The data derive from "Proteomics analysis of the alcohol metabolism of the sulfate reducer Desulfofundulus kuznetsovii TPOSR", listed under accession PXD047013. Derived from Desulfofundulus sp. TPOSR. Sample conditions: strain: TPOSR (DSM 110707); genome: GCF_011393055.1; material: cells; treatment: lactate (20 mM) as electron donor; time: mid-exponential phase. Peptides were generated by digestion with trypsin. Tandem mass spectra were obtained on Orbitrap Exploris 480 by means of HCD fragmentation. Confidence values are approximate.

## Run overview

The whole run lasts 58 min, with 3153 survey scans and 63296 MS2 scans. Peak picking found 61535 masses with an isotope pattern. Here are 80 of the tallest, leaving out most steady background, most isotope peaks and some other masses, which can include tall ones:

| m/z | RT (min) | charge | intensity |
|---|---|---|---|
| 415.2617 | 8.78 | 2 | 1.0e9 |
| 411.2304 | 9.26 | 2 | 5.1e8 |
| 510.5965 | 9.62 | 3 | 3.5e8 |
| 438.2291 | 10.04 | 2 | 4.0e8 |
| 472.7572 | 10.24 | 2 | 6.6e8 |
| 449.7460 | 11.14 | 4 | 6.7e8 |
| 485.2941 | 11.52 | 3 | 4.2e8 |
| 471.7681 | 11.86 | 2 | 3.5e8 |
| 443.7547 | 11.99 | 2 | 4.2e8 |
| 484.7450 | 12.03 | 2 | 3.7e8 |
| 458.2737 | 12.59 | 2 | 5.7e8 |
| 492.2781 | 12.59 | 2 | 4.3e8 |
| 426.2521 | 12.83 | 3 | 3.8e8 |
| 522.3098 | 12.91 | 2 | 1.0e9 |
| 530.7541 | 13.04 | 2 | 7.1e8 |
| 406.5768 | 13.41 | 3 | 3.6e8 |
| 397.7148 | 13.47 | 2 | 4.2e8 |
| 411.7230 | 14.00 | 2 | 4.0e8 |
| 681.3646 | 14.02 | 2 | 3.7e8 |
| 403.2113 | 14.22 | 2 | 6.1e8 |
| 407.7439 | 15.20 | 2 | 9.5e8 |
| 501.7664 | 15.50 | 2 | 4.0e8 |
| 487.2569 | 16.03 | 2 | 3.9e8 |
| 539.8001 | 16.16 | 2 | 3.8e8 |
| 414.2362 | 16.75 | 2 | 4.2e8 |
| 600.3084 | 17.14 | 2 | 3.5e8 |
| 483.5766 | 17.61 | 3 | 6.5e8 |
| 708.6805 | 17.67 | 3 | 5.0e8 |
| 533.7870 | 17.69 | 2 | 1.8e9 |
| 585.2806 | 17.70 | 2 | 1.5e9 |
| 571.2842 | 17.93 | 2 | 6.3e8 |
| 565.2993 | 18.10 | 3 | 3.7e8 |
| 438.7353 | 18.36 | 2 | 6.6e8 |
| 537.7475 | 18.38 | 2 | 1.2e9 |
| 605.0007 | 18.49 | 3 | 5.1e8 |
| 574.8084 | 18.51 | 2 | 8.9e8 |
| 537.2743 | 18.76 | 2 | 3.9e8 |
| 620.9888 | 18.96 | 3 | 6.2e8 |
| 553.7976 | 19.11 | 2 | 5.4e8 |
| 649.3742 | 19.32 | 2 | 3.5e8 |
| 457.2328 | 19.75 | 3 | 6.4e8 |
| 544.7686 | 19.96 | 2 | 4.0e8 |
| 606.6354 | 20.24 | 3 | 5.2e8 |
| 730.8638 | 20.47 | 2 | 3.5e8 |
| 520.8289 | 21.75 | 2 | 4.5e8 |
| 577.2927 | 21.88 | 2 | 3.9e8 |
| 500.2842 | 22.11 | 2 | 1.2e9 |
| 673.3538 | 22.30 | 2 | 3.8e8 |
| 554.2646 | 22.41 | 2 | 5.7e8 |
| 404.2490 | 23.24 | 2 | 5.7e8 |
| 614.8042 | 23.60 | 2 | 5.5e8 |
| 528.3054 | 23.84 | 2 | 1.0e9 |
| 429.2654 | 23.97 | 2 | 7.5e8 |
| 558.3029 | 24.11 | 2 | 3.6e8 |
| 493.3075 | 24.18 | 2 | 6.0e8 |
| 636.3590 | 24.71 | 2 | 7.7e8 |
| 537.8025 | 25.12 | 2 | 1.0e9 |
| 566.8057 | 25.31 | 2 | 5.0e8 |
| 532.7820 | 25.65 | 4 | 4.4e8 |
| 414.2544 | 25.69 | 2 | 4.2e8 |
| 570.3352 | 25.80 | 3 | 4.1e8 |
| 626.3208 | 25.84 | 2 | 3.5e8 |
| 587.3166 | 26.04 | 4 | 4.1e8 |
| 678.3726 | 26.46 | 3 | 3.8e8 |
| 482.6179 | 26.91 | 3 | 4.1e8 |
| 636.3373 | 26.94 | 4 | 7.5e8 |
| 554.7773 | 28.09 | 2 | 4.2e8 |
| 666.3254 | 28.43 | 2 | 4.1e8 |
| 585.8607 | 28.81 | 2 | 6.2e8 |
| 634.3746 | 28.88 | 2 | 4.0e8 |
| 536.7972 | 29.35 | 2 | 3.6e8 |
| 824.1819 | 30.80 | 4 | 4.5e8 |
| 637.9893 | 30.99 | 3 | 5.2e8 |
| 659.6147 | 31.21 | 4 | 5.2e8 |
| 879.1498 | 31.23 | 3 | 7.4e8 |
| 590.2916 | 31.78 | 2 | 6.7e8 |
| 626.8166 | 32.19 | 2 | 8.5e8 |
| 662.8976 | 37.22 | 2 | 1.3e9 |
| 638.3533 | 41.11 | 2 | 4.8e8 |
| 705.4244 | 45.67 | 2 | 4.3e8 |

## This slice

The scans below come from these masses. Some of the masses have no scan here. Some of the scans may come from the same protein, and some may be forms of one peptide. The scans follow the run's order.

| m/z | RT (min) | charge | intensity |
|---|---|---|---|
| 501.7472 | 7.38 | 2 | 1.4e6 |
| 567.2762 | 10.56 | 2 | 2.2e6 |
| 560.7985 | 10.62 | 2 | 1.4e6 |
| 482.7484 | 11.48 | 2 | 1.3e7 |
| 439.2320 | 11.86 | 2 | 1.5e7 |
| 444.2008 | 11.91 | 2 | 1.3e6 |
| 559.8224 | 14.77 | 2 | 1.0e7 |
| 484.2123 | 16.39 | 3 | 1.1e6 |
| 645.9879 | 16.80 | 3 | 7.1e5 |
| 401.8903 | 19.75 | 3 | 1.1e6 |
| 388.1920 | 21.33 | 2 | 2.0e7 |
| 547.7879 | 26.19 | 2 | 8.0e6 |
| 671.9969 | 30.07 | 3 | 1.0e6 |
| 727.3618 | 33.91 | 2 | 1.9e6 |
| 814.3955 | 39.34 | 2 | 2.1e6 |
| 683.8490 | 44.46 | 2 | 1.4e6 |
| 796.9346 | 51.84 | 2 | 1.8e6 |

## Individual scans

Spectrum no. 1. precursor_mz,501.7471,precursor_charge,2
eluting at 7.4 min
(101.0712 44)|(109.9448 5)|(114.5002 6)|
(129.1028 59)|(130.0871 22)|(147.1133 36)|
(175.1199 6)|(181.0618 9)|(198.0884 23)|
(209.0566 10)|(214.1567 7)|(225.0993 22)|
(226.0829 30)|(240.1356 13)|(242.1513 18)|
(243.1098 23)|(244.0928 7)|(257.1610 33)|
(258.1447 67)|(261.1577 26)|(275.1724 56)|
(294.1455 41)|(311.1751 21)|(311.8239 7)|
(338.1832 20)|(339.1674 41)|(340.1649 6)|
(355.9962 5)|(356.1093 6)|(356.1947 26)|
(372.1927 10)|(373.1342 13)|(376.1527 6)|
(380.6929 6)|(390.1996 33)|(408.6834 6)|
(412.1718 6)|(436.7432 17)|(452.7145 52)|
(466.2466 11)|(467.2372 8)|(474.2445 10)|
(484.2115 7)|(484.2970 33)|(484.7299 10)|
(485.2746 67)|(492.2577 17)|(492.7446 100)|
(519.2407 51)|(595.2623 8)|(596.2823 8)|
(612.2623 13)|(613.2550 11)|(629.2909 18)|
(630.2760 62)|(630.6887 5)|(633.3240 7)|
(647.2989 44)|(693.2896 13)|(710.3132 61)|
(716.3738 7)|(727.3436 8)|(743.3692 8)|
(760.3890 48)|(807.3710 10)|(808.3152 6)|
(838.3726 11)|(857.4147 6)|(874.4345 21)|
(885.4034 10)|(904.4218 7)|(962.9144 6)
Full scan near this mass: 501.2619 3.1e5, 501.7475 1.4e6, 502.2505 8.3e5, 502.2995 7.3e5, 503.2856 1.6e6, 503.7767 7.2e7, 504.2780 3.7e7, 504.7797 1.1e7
Matched peaks: 492.7446: prec-H2O++; 258.1447: y2-NH3; 630.2760: y5-NH3; 710.3132: b6-H2O; 129.1028: y1-H2O; 275.1724: y2; 519.2407: y4; 760.3890: y6; 647.2989: y5; 101.0712: a1; 339.1674: b3-NH3; 147.1133: y1; 390.1996: y3; 257.1610: y2-H2O; 226.0829: b2-NH3; 356.1947: b3; 243.1098: b2; 225.0993: b2-H2O; 130.0871: y1-NH3; 874.4345: y7; 338.1832: b3-H2O; 629.2909: y5-H2O; 242.1513: LQ internal; 373.1342: QED internal; 466.2466: b4-H2O; 838.3726: b7-H2O; 372.1927: y3-H2O; 743.3692: y6-NH3; 214.1567: LQ-CO internal; 244.0928: DQ internal; 380.6929: y6++; 857.4147: y7-NH3
Rank 1: QNLQEDQK [99%]

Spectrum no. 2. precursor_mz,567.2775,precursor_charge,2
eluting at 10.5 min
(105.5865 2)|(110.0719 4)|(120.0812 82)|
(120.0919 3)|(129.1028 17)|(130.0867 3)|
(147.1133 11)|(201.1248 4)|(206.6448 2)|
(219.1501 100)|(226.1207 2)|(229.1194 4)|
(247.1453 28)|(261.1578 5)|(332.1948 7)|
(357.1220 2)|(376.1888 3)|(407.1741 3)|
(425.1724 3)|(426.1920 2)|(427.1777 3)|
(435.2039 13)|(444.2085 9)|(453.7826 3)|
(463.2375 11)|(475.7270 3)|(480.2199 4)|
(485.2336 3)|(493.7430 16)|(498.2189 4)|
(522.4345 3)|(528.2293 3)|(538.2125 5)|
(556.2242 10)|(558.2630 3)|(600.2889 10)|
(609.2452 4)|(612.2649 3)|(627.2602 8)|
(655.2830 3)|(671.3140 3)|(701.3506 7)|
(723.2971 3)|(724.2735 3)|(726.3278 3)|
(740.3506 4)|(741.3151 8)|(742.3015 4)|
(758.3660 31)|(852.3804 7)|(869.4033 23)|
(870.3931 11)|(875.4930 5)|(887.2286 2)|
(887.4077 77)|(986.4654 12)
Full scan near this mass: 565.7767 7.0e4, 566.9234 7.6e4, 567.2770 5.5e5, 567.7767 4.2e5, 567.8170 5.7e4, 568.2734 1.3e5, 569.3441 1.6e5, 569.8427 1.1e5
Matched peaks: 219.1501: a2; 120.0812: imm. F; 887.4077: y8; 758.3660: y7; 247.1453: b2; 869.4033: y8-H2O; 129.1028: y1-H2O; 493.7430: y9++; 435.2039: y8-H2O++; 986.4654: y9; 147.1133: y1; 870.3931: y8-NH3; 463.2375: y4; 600.2889: y5; 444.2085: y8++; 332.1948: y3; 701.3506: y6; 261.1578: y2; 110.0719: imm. H; 229.1194: VE internal; 740.3506: y7-H2O; 201.1248: VE-CO internal; 130.0867: y1-NH3; 376.1888: b3; 485.2336: y9-NH3++; 427.1777: GTHM internal; 671.3140: b6
Rank 1: FVEGTHMANK [99%]

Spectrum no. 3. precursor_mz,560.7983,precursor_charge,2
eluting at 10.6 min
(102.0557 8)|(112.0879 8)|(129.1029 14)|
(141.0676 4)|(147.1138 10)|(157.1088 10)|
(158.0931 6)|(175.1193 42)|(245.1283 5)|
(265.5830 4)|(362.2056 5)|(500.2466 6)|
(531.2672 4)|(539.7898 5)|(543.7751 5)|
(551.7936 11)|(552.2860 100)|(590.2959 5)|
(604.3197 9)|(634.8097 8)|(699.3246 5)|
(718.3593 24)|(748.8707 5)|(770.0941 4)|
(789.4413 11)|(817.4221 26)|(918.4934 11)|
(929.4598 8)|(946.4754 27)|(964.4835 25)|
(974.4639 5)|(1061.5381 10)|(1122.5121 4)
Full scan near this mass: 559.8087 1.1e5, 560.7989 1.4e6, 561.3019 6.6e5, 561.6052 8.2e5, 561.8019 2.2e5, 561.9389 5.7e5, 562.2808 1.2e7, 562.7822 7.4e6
Matched peaks: 552.2860: prec-NH3++; 175.1193: y1; 946.4754: b8; 817.4221: b7; 964.4835: y8; 718.3593: b6; 789.4413: a7; 551.7936: prec-H2O++; 157.1088: y1-H2O; 604.3197: b5; 929.4598: b8-NH3; 102.0557: imm. E; 112.0879: imm. R-NH3; 158.0931: y1-NH3; 500.2466: y4-NH3
Rank 1: RFVSNNVER [90%]

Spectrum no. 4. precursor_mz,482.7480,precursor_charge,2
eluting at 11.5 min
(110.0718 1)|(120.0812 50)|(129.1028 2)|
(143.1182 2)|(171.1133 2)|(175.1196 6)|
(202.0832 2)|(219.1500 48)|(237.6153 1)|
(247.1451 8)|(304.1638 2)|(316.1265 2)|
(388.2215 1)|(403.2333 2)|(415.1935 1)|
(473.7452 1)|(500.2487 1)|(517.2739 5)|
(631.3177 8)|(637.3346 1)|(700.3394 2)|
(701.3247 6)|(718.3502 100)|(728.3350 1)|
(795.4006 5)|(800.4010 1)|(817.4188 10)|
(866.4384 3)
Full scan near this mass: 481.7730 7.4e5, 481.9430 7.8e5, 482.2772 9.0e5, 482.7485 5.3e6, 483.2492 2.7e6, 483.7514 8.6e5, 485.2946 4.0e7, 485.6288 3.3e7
Matched peaks: 718.3502: y6; 120.0812: imm. F; 219.1500: a2; 817.4188: y7; 631.3177: y5; 247.1451: b2; 175.1196: y1; 701.3247: y6-NH3; 517.2739: y4; 304.1638: y2; 403.2333: y3; 316.1265: SNN internal; 202.0832: SN internal; 700.3394: y6-H2O; 415.1935: VSNN internal; 500.2487: y4-NH3; 473.7452: prec-H2O++
Rank 1: FVSNNVER [99%]

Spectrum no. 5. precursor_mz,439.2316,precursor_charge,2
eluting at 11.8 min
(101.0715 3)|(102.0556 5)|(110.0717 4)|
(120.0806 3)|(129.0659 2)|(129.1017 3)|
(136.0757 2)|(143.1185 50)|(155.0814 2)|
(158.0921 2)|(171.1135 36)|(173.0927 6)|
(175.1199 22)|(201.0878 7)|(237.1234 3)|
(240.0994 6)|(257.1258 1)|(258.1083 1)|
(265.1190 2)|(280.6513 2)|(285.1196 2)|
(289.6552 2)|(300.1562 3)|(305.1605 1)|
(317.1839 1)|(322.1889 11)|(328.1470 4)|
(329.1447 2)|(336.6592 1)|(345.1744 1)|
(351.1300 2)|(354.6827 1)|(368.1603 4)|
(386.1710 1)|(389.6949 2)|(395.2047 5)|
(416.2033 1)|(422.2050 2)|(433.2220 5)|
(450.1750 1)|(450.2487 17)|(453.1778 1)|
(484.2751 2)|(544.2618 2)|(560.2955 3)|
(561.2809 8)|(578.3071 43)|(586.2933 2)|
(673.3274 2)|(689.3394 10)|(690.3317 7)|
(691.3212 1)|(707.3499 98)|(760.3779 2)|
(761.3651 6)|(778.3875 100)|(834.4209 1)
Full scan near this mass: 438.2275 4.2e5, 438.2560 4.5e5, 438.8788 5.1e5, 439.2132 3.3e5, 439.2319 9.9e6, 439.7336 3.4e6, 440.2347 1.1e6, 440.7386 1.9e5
Matched peaks: 778.3875: y6; 707.3499: y5; 143.1185: a2; 578.3071: y4; 171.1135: b2; 175.1199: y1; 450.2487: y3; 322.1889: y2; 689.3394: y5-H2O; 561.2809: y4-NH3; 201.0878: AE internal; 173.0927: AE-CO internal; 240.0994: EQ-H2O internal; 761.3651: y6-NH3; 433.2220: y3-NH3; 102.0556: imm. E; 368.1603: EQQ-H2O internal; 101.0715: imm. Q; 300.1562: b3; 120.0806: imm. F; 560.2955: y4-H2O; 760.3779: y6-H2O; 158.0921: y1-NH3; 329.1447: AEQ internal; 389.6949: y6++; 289.6552: y4++; 386.1710: EQQ internal; 305.1605: y2-NH3; 345.1744: y5-H2O++; 257.1258: QQ internal; 258.1083: EQ internal
Rank 1: VAEQQFR [99%]

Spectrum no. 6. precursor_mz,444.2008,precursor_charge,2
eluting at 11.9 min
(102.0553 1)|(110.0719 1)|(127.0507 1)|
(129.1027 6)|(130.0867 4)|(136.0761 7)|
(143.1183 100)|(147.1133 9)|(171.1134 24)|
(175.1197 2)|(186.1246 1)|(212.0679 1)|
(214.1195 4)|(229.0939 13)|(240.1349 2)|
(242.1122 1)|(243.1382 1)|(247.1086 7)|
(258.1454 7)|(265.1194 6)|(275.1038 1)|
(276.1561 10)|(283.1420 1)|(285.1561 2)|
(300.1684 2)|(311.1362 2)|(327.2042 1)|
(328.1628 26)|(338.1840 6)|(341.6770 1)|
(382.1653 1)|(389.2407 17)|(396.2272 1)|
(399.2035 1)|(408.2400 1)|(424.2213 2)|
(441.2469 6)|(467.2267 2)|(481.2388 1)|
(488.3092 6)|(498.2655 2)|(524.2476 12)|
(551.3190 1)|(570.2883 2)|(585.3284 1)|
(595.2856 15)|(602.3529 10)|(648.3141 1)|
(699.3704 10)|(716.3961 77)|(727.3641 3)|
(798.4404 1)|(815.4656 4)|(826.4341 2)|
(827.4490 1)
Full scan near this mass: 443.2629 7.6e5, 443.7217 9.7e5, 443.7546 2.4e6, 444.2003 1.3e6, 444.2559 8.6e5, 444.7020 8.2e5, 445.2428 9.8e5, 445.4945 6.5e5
Matched peaks: 595.2856: y5; 524.2476: y4; 136.0761: imm. Y; 265.1194: a2; 338.1840: y2; 467.2267: y3; 175.1197: y1; 275.1038: b2-H2O; 102.0553: a1
Rank 1: EYAGEYR [90%]
Likely also present: AVNNVIEK (2+, m/z 443.75): 147.1133: y1; 171.1134: b2; 276.1561: y2; 285.1561: b3; 389.2407: y3; 399.2035: b4; 488.3092: y4; 498.2655: b5; 602.3529: y5; 716.3961: y6; 815.4656: y7

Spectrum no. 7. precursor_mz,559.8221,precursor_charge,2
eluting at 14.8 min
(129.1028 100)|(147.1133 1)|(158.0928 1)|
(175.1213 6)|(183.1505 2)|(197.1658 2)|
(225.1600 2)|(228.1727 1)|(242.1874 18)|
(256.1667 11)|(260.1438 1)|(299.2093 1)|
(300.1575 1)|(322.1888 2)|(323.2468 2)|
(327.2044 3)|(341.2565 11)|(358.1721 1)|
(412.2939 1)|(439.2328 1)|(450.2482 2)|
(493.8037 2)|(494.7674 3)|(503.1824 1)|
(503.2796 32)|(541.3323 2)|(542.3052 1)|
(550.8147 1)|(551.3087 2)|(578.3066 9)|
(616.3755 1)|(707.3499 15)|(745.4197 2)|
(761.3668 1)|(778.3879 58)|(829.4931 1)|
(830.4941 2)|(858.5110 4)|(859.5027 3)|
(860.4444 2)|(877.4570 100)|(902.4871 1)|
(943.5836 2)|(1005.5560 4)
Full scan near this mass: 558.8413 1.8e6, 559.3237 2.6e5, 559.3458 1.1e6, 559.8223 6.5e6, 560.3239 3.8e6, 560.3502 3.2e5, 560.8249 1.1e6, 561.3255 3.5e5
Against scan 5, this peptide measures about 241.18 Da heavier. Shared peaks include that scan's y1, y2, y3, y4, y5 and y6. Shifted by that mass: scan 5's b2 to 412.2939 (b4 here), b3 to 541.3323 (b5 here).
Matched peaks: 877.4570: y7; 778.3879: y6; 503.2796: y8++; 242.1874: b2; 707.3499: y5; 341.2565: b3; 578.3066: y4; 175.1213: y1; 1005.5560: y8; 494.7674: y8-NH3++; 450.2482: y3; 323.2468: b3-H2O; 541.3323: b5; 322.1888: y2; 551.3087: prec-NH3++; 225.1600: b2-NH3; 299.2093: KVA internal; 412.2939: b4; 158.0928: y1-NH3; 761.3668: y6-NH3; 228.1727: KV internal; 439.2328: y7++; 300.1575: VAE internal; 550.8147: prec-H2O++
Rank 1: IKVAEQQFR [99%]

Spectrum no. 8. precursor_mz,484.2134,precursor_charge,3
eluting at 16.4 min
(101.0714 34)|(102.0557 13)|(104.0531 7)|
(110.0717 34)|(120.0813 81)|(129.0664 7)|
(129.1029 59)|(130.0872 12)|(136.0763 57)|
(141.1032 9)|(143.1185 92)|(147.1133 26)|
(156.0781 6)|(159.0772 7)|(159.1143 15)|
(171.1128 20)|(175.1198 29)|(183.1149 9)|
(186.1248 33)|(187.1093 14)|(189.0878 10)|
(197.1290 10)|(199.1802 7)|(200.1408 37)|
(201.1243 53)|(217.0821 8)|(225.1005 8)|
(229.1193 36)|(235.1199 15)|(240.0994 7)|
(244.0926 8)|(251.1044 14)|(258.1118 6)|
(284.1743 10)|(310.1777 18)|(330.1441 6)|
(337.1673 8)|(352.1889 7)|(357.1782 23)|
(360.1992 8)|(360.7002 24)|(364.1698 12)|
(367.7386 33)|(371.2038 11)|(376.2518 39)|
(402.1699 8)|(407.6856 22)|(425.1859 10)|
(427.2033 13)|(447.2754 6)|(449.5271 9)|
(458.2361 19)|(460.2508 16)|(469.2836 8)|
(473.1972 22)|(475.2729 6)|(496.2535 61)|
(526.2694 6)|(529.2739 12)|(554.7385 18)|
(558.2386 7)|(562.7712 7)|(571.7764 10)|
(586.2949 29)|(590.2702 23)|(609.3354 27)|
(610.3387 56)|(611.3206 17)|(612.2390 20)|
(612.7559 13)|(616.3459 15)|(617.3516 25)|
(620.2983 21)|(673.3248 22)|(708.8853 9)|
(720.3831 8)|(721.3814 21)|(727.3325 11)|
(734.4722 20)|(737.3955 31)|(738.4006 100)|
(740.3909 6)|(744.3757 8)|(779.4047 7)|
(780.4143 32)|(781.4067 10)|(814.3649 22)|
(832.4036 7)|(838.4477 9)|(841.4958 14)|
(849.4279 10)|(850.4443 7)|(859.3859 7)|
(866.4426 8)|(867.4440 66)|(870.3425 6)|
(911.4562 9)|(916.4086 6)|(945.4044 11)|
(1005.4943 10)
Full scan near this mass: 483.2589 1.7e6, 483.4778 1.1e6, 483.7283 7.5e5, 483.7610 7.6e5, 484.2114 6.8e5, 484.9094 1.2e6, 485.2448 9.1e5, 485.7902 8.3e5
Matched peaks: 136.0763: imm. Y; 200.1408: a2; 110.0717: imm. H; 175.1198: y1; 590.2702: y4; 814.3649: y6; 407.6856: y6++; 554.7385: y8++; 427.2033: y3; 364.1698: y5++; 945.4044: y7; 727.3325: y5; 104.0531: imm. M
Rank 1: NLDYMSHYHDR [99%]
Likely also present: VSYGVGVER (2+, m/z 483.26): 187.1093: b2; 460.2508: y4; 616.3459: y6; 779.4047: y7; 866.4426: y8

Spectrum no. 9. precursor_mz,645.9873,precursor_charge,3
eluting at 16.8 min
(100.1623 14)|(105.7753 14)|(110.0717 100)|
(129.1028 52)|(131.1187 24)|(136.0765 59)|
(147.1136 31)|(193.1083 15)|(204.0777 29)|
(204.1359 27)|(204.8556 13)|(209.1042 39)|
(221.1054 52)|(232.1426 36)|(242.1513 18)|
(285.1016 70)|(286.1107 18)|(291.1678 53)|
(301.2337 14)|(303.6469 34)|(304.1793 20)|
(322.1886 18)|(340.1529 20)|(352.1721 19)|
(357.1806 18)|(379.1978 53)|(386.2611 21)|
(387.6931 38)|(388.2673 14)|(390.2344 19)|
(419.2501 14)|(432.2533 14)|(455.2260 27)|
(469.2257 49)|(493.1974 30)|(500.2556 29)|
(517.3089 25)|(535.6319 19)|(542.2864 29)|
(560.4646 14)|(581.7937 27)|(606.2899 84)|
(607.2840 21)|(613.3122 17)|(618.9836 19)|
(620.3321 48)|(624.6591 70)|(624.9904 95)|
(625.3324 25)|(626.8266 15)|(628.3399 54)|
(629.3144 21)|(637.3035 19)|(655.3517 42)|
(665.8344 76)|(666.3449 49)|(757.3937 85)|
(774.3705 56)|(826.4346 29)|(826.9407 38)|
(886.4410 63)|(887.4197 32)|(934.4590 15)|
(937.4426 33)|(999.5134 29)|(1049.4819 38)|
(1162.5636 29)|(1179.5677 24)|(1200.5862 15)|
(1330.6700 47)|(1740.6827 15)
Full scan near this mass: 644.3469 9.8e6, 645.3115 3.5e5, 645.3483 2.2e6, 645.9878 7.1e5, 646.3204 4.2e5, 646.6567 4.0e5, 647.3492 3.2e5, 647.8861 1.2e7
Matched peaks: 110.0717: imm. H; 624.9904: prec-CH4SO+++ 13C; 757.3937: y7; 606.2899: b5; 665.8344: y12++; 285.1016: b2; 624.6591: prec-CH4SO+++; 886.4410: y8; 136.0765: imm. Y; 774.3705: b7; 291.1678: y3; 379.1978: y7++; 129.1028: y1-H2O; 221.1054: b2-CH4SO; 469.2257: b8++; 620.3321: y6; 1330.6700: y12; 209.1042: HA internal; 826.9407: y15++ 13C; 387.6931: b7++; 303.6469: b5++; 937.4426: b8; 147.1136: y1; 493.1974: b4; 500.2556: y9++; 542.2864: b5-CH4SO; 826.4346: y15++; 1162.5636: y10; 999.5134: y9; 204.1359: y2; 581.7937: y10++; 1179.5677: b10; 390.2344: y4; 352.1721: b6++; 322.1886: HAL internal
Rank 1: HM[+15.9949]HALPAYLEHTEVSGK [85%]; alternatively H[+15.9949]MHALPAYLEHTEVSGK [15%]

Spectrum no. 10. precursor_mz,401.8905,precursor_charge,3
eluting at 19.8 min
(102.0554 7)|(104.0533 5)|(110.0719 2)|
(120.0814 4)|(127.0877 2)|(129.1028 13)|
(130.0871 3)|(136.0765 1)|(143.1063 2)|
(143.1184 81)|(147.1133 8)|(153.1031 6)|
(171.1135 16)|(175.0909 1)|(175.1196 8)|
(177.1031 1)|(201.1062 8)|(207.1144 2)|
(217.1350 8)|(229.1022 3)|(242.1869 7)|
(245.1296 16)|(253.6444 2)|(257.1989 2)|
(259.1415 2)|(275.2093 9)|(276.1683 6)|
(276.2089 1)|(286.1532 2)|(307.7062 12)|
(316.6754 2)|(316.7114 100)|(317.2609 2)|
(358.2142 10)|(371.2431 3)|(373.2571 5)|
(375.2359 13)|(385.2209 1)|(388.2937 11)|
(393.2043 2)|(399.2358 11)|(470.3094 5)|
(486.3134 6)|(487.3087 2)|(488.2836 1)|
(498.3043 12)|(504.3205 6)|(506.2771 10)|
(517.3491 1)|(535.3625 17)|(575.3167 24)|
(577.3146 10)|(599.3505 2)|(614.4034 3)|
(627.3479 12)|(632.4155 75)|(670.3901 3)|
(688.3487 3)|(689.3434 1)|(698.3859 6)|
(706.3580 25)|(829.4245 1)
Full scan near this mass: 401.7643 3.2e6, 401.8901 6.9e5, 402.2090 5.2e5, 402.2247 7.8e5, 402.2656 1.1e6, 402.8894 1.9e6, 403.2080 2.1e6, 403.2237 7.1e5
Matched peaks: 706.3580: y6; 245.1296: y4-NH3++; 375.2359: y3; 498.3043: b4; 627.3479: b5; 399.2358: b3; 577.3146: y5; 506.2771: y4; 175.1196: y1; 102.0554: imm. E; 276.1683: y2; 698.3859: b6; 104.0533: imm. M; 470.3094: a4; 688.3487: y6-H2O; 371.2431: a3; 670.3901: a6; 286.1532: b2; 259.1415: y2-NH3; 599.3505: a5; 253.6444: y4++; 829.4245: b7
Rank 1: RELVEAMVTR [99%]

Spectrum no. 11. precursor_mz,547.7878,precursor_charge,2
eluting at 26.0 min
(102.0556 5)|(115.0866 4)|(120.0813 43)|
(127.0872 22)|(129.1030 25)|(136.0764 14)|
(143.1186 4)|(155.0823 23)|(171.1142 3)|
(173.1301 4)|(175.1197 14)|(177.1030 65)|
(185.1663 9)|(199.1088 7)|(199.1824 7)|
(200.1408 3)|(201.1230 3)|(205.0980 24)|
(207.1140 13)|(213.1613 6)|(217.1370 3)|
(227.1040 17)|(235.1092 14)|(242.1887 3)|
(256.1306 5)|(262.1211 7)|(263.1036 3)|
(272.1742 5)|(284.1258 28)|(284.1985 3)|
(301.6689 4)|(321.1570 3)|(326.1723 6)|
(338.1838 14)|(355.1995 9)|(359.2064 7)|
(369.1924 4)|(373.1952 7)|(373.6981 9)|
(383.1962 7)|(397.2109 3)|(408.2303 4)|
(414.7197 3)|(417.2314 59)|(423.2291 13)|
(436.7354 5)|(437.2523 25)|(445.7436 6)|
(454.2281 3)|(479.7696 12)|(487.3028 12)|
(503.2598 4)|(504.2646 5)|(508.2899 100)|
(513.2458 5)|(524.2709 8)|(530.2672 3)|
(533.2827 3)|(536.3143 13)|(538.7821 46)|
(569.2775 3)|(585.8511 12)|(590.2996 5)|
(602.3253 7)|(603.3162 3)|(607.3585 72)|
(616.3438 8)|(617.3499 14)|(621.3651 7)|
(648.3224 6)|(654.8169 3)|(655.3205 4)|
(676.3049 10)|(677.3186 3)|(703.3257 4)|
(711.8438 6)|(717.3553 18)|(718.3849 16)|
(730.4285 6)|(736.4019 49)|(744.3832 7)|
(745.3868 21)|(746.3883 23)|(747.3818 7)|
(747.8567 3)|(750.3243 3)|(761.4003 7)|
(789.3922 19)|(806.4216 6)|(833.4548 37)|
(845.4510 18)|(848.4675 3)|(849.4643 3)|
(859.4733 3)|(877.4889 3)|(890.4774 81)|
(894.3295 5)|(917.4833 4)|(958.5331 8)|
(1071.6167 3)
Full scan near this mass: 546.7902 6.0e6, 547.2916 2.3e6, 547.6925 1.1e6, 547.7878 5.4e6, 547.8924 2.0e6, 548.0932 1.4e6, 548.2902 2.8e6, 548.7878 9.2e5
Matched peaks: 508.2899: y4; 890.4774: y8; 607.3585: y5; 177.1030: a2; 417.2314: y7++; 736.4019: y6; 538.7821: prec-H2O++; 120.0813: imm. F; 833.4548: y7; 284.1258: GPE internal; 437.2523: y3; 205.0980: b2; 155.0823: GP internal; 127.0872: GP-CO internal; 227.1040: PE internal; 718.3849: y6-H2O; 136.0764: imm. Y; 338.1838: y2; 175.1197: y1; 262.1211: b3; 383.1962: GPEV internal; 199.1088: PE-CO internal; 445.7436: y8++; 326.1723: PEV internal; 436.7354: y8-H2O++; 102.0556: imm. E; 143.1186: VA-CO internal; 408.2303: y7-H2O++; 397.2109: PEVA internal; 321.1570: y2-NH3; 569.2775: b6-H2O; 171.1142: VA internal
Rank 1: GFGPEVAVYR [99%]

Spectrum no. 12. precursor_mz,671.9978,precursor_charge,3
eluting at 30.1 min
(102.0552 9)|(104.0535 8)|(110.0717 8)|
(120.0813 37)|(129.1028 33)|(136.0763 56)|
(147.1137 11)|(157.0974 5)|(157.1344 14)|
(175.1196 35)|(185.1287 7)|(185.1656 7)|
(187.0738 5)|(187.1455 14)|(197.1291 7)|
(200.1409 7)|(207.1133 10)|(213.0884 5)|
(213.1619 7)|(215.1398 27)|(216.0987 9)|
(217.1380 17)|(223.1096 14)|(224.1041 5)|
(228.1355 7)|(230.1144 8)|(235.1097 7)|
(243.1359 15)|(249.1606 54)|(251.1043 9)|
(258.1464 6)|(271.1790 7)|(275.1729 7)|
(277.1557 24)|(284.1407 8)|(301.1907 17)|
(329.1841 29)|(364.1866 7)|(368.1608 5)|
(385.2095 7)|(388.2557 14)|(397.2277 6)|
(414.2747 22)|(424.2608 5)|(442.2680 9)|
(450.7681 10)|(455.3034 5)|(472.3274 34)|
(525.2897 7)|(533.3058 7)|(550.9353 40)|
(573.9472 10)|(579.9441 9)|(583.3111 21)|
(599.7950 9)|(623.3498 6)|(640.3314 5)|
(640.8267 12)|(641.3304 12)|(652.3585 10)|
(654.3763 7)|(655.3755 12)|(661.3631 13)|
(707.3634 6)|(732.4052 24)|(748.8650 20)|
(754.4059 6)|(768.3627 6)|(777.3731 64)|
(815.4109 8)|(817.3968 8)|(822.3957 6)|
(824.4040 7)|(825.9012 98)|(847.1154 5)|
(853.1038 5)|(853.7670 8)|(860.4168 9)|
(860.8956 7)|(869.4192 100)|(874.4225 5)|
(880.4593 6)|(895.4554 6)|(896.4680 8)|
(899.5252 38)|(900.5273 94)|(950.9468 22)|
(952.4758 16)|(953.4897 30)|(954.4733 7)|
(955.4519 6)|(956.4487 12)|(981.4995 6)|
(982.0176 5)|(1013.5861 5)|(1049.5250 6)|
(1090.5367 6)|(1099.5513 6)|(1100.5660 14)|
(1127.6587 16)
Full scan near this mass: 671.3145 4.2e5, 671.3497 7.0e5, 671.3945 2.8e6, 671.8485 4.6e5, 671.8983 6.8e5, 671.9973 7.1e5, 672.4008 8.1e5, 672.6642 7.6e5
Matched peaks: 869.4192: y15++; 825.9012: y14++; 777.3731: y13++; 136.0763: imm. Y; 249.1606: a2; 550.9353: y14+++; 175.1196: y1; 277.1557: b2; 950.9468: y16++; 583.3111: y9++; 748.8650: y12++; 641.3304: y10++ 13C; 640.8267: y10++; 860.4168: y15-H2O++; 579.9441: y15+++; 102.0552: imm. E; 364.1866: b3; 860.8956: y15-NH3++; 768.3627: y13-H2O++; 1049.5250: y8-NH3
Rank 1: LYSPGSEDVLWYSEGRR [99%]

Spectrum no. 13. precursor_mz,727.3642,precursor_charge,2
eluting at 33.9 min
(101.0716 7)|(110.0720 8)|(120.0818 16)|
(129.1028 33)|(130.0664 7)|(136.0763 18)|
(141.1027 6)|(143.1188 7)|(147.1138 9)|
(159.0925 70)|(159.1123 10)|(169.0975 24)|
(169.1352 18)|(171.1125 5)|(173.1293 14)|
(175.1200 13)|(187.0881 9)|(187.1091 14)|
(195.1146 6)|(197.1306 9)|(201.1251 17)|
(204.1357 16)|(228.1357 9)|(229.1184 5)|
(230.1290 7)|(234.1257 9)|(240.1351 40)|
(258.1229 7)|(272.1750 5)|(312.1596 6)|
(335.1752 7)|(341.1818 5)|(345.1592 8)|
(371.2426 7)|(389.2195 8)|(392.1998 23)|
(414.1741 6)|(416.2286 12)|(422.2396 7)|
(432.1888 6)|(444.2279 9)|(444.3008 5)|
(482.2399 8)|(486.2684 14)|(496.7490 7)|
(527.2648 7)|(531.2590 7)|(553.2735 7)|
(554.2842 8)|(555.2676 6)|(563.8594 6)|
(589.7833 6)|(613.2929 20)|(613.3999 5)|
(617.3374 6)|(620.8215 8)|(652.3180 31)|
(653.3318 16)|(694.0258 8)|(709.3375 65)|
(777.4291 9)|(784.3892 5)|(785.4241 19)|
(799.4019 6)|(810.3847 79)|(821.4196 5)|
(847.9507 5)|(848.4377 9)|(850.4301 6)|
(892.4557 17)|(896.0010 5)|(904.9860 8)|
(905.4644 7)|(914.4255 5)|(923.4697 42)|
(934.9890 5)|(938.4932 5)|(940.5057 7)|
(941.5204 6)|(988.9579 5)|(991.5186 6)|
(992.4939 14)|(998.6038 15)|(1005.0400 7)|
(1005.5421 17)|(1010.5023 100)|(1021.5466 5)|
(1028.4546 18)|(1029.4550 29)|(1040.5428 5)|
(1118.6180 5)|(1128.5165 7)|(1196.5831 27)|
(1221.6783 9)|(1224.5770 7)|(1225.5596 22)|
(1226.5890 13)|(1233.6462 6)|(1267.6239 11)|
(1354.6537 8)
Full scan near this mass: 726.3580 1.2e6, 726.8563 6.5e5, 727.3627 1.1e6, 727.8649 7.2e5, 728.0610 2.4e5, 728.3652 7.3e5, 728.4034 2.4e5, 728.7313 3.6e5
Matched peaks: 1010.5023: y10; 810.3847: y8; 159.0925: imm. W; 709.3375: y7; 923.4697: y9; 240.1351: b3-H2O; 129.1028: y1-H2O; 652.3180: y6; 1196.5831: y11; 169.0975: b2-H2O; 392.1998: y4; 136.0763: imm. Y; 201.1251: SL internal; 204.1357: y2; 173.1293: SL-CO internal; 187.1091: b2; 992.4939: y10-H2O; 416.2286: a4; 1267.6239: y12; 159.1123: a2; 147.1138: y1; 444.2279: b4; 1354.6537: y13; 345.1592: SAW internal; 258.1229: AW internal; 230.1290: AW-CO internal; 905.4644: y9-H2O; 496.7490: y10-H2O++; 335.1752: y3; 531.2590: b5; 555.2676: y5; 432.1888: SAWS internal
Rank 1: VSAWSLTGPYGMGK [99%]

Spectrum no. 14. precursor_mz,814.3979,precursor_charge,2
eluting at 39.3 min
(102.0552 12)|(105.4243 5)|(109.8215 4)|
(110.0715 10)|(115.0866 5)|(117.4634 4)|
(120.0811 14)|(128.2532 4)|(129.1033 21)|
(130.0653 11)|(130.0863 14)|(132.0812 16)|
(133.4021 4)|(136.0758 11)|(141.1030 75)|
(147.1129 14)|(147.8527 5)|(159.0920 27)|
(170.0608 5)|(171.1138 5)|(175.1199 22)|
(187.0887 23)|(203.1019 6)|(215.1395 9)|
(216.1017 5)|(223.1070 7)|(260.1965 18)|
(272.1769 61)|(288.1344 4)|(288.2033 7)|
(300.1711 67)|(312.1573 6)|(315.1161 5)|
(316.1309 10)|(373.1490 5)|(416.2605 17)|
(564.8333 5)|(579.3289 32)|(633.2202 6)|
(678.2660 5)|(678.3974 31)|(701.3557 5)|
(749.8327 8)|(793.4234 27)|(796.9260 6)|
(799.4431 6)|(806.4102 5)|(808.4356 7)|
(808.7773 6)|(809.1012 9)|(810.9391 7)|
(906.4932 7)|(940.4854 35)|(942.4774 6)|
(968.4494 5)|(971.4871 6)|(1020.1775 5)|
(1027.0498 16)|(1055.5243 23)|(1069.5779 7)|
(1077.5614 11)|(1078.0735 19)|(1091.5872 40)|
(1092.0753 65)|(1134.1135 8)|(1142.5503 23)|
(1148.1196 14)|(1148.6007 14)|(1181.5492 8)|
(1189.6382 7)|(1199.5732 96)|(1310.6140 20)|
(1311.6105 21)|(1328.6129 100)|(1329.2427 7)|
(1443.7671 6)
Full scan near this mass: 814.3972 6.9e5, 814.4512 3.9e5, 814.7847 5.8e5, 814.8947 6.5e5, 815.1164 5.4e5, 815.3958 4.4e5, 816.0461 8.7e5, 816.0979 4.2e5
Matched peaks: 1328.6129: y12; 1199.5732: y11; 300.1711: b2; 272.1769: a2; 940.4854: y8; 579.3289: y5; 678.3974: y6; 159.0920: imm. W; 793.4234: y7; 1142.5503: y10; 1055.5243: y9; 175.1199: y1; 1311.6105: y12-H2O 13C; 1310.6140: y12-H2O; 416.2605: y4; 120.0811: imm. F; 102.0552: imm. E; 136.0758: imm. Y; 316.1309: WE internal; 1181.5492: y11-H2O; 288.2033: y2; 373.1490: WEG internal; 288.1344: WE-CO internal
Rank 1: LWEGSDFDVYGALR [99%]

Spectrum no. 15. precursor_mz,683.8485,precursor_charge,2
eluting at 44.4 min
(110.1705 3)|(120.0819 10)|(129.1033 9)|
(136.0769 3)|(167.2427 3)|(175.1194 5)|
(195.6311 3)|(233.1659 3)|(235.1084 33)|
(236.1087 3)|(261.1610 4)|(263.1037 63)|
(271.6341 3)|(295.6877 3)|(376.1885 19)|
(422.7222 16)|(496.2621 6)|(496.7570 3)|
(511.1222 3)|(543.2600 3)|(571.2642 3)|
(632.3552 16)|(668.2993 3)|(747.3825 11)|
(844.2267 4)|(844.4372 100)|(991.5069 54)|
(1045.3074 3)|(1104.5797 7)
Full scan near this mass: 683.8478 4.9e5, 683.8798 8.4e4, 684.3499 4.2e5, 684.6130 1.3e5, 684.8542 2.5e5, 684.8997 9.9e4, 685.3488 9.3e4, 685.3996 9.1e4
Matched peaks: 844.4372: y7; 263.1037: b2; 991.5069: y8; 235.1084: a2; 376.1885: b3; 422.7222: y7++; 632.3552: y5; 747.3825: y6; 120.0819: imm. F; 496.2621: y8++; 175.1194: y1; 261.1610: FI internal; 233.1659: FI-CO internal
Rank 1: DFIFPDMNIVR [99%]

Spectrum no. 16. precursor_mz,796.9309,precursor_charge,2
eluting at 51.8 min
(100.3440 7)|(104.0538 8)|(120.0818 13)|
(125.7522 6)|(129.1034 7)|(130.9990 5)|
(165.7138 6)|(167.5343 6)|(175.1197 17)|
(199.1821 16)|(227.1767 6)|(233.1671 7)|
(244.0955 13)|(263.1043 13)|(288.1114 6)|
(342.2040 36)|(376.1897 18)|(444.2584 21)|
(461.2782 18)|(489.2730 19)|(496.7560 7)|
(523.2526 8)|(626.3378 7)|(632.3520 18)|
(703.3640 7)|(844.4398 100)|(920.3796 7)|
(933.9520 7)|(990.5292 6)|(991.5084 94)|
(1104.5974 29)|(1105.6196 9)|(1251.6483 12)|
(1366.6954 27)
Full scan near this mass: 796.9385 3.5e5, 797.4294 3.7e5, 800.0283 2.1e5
Relative to scan 15, the neutral mass is about 226.16 Da heavier. The peaks in common include that scan's y1, y5, y7 and y8. Shifted by that mass: scan 15's b2 to 489.2730 (b4 here).
Matched peaks: 844.4398: y7; 991.5084: y8; 342.2040: b3; 1104.5974: y9; 1366.6954: y11; 489.2730: b4; 632.3520: y5; 376.1897: LDF internal; 461.2782: a4; 175.1197: y1; 199.1821: a2; 263.1043: DF internal; 120.0818: imm. F; 104.0538: imm. M; 626.3378: y10++; 227.1767: b2
Rank 1: LLDFIFPDMNIVR [99%]

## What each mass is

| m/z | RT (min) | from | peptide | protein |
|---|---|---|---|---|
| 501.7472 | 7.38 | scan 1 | QNLQEDQK | ATP-binding protein (A0A1M6E0A6) |
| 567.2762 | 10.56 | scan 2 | FVEGTHMANK | ATP-binding protein (A0A1M6E0A6) |
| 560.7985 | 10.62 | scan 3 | RFVSNNVER | ATP-binding protein (A0A1M6E0A6) |
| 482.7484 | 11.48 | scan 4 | FVSNNVER | ATP-binding protein (A0A1M6E0A6) |
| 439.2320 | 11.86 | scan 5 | VAEQQFR | ATP-binding protein (A0A1M6E0A6) |
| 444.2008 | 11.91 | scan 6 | EYAGEYR | ATP-binding protein (A0A1M6E0A6) |
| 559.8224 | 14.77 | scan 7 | IKVAEQQFR | ATP-binding protein (A0A1M6E0A6) |
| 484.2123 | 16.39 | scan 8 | NLDYMSHYHDR | ATP-binding protein (A0A1M6E0A6) |
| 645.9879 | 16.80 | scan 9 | HM[+15.9949]HALPAYLEHTEVSGK (site uncertain) | ATP-binding protein (A0A1M6E0A6) |
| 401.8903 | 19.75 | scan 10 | RELVEAMVTR | ATP-binding protein (A0A1M6E0A6) |
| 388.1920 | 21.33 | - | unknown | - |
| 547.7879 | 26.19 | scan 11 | GFGPEVAVYR | ATP-binding protein (A0A1M6E0A6) |
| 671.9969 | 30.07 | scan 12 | LYSPGSEDVLWYSEGRR | ATP-binding protein (A0A1M6E0A6) |
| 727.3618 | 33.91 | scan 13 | VSAWSLTGPYGMGK | ATP-binding protein (A0A1M6E0A6) |
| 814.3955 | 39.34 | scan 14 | LWEGSDFDVYGALR | ATP-binding protein (A0A1M6E0A6) |
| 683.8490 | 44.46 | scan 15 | DFIFPDMNIVR | ATP-binding protein (A0A1M6E0A6) |
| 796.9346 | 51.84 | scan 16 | LLDFIFPDMNIVR | ATP-binding protein (A0A1M6E0A6) |

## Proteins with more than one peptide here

- Scans 1, 2, 3, 4, 5, 6, 7, 8, 9, 10, 11, 12, 13, 14, 15 and 16: 16 peptides of ATP-binding protein (SAMN02745219_01082, A0A1M6E0A6, Desulfofundulus thermosubterraneus). These scans cover residues 3-15, 54-67, 195-205, 274-281, 294-303, 347-363, 470-490, 621-629, 635-651, 697-706, 716-725 and 840-848 of its 1134 residues.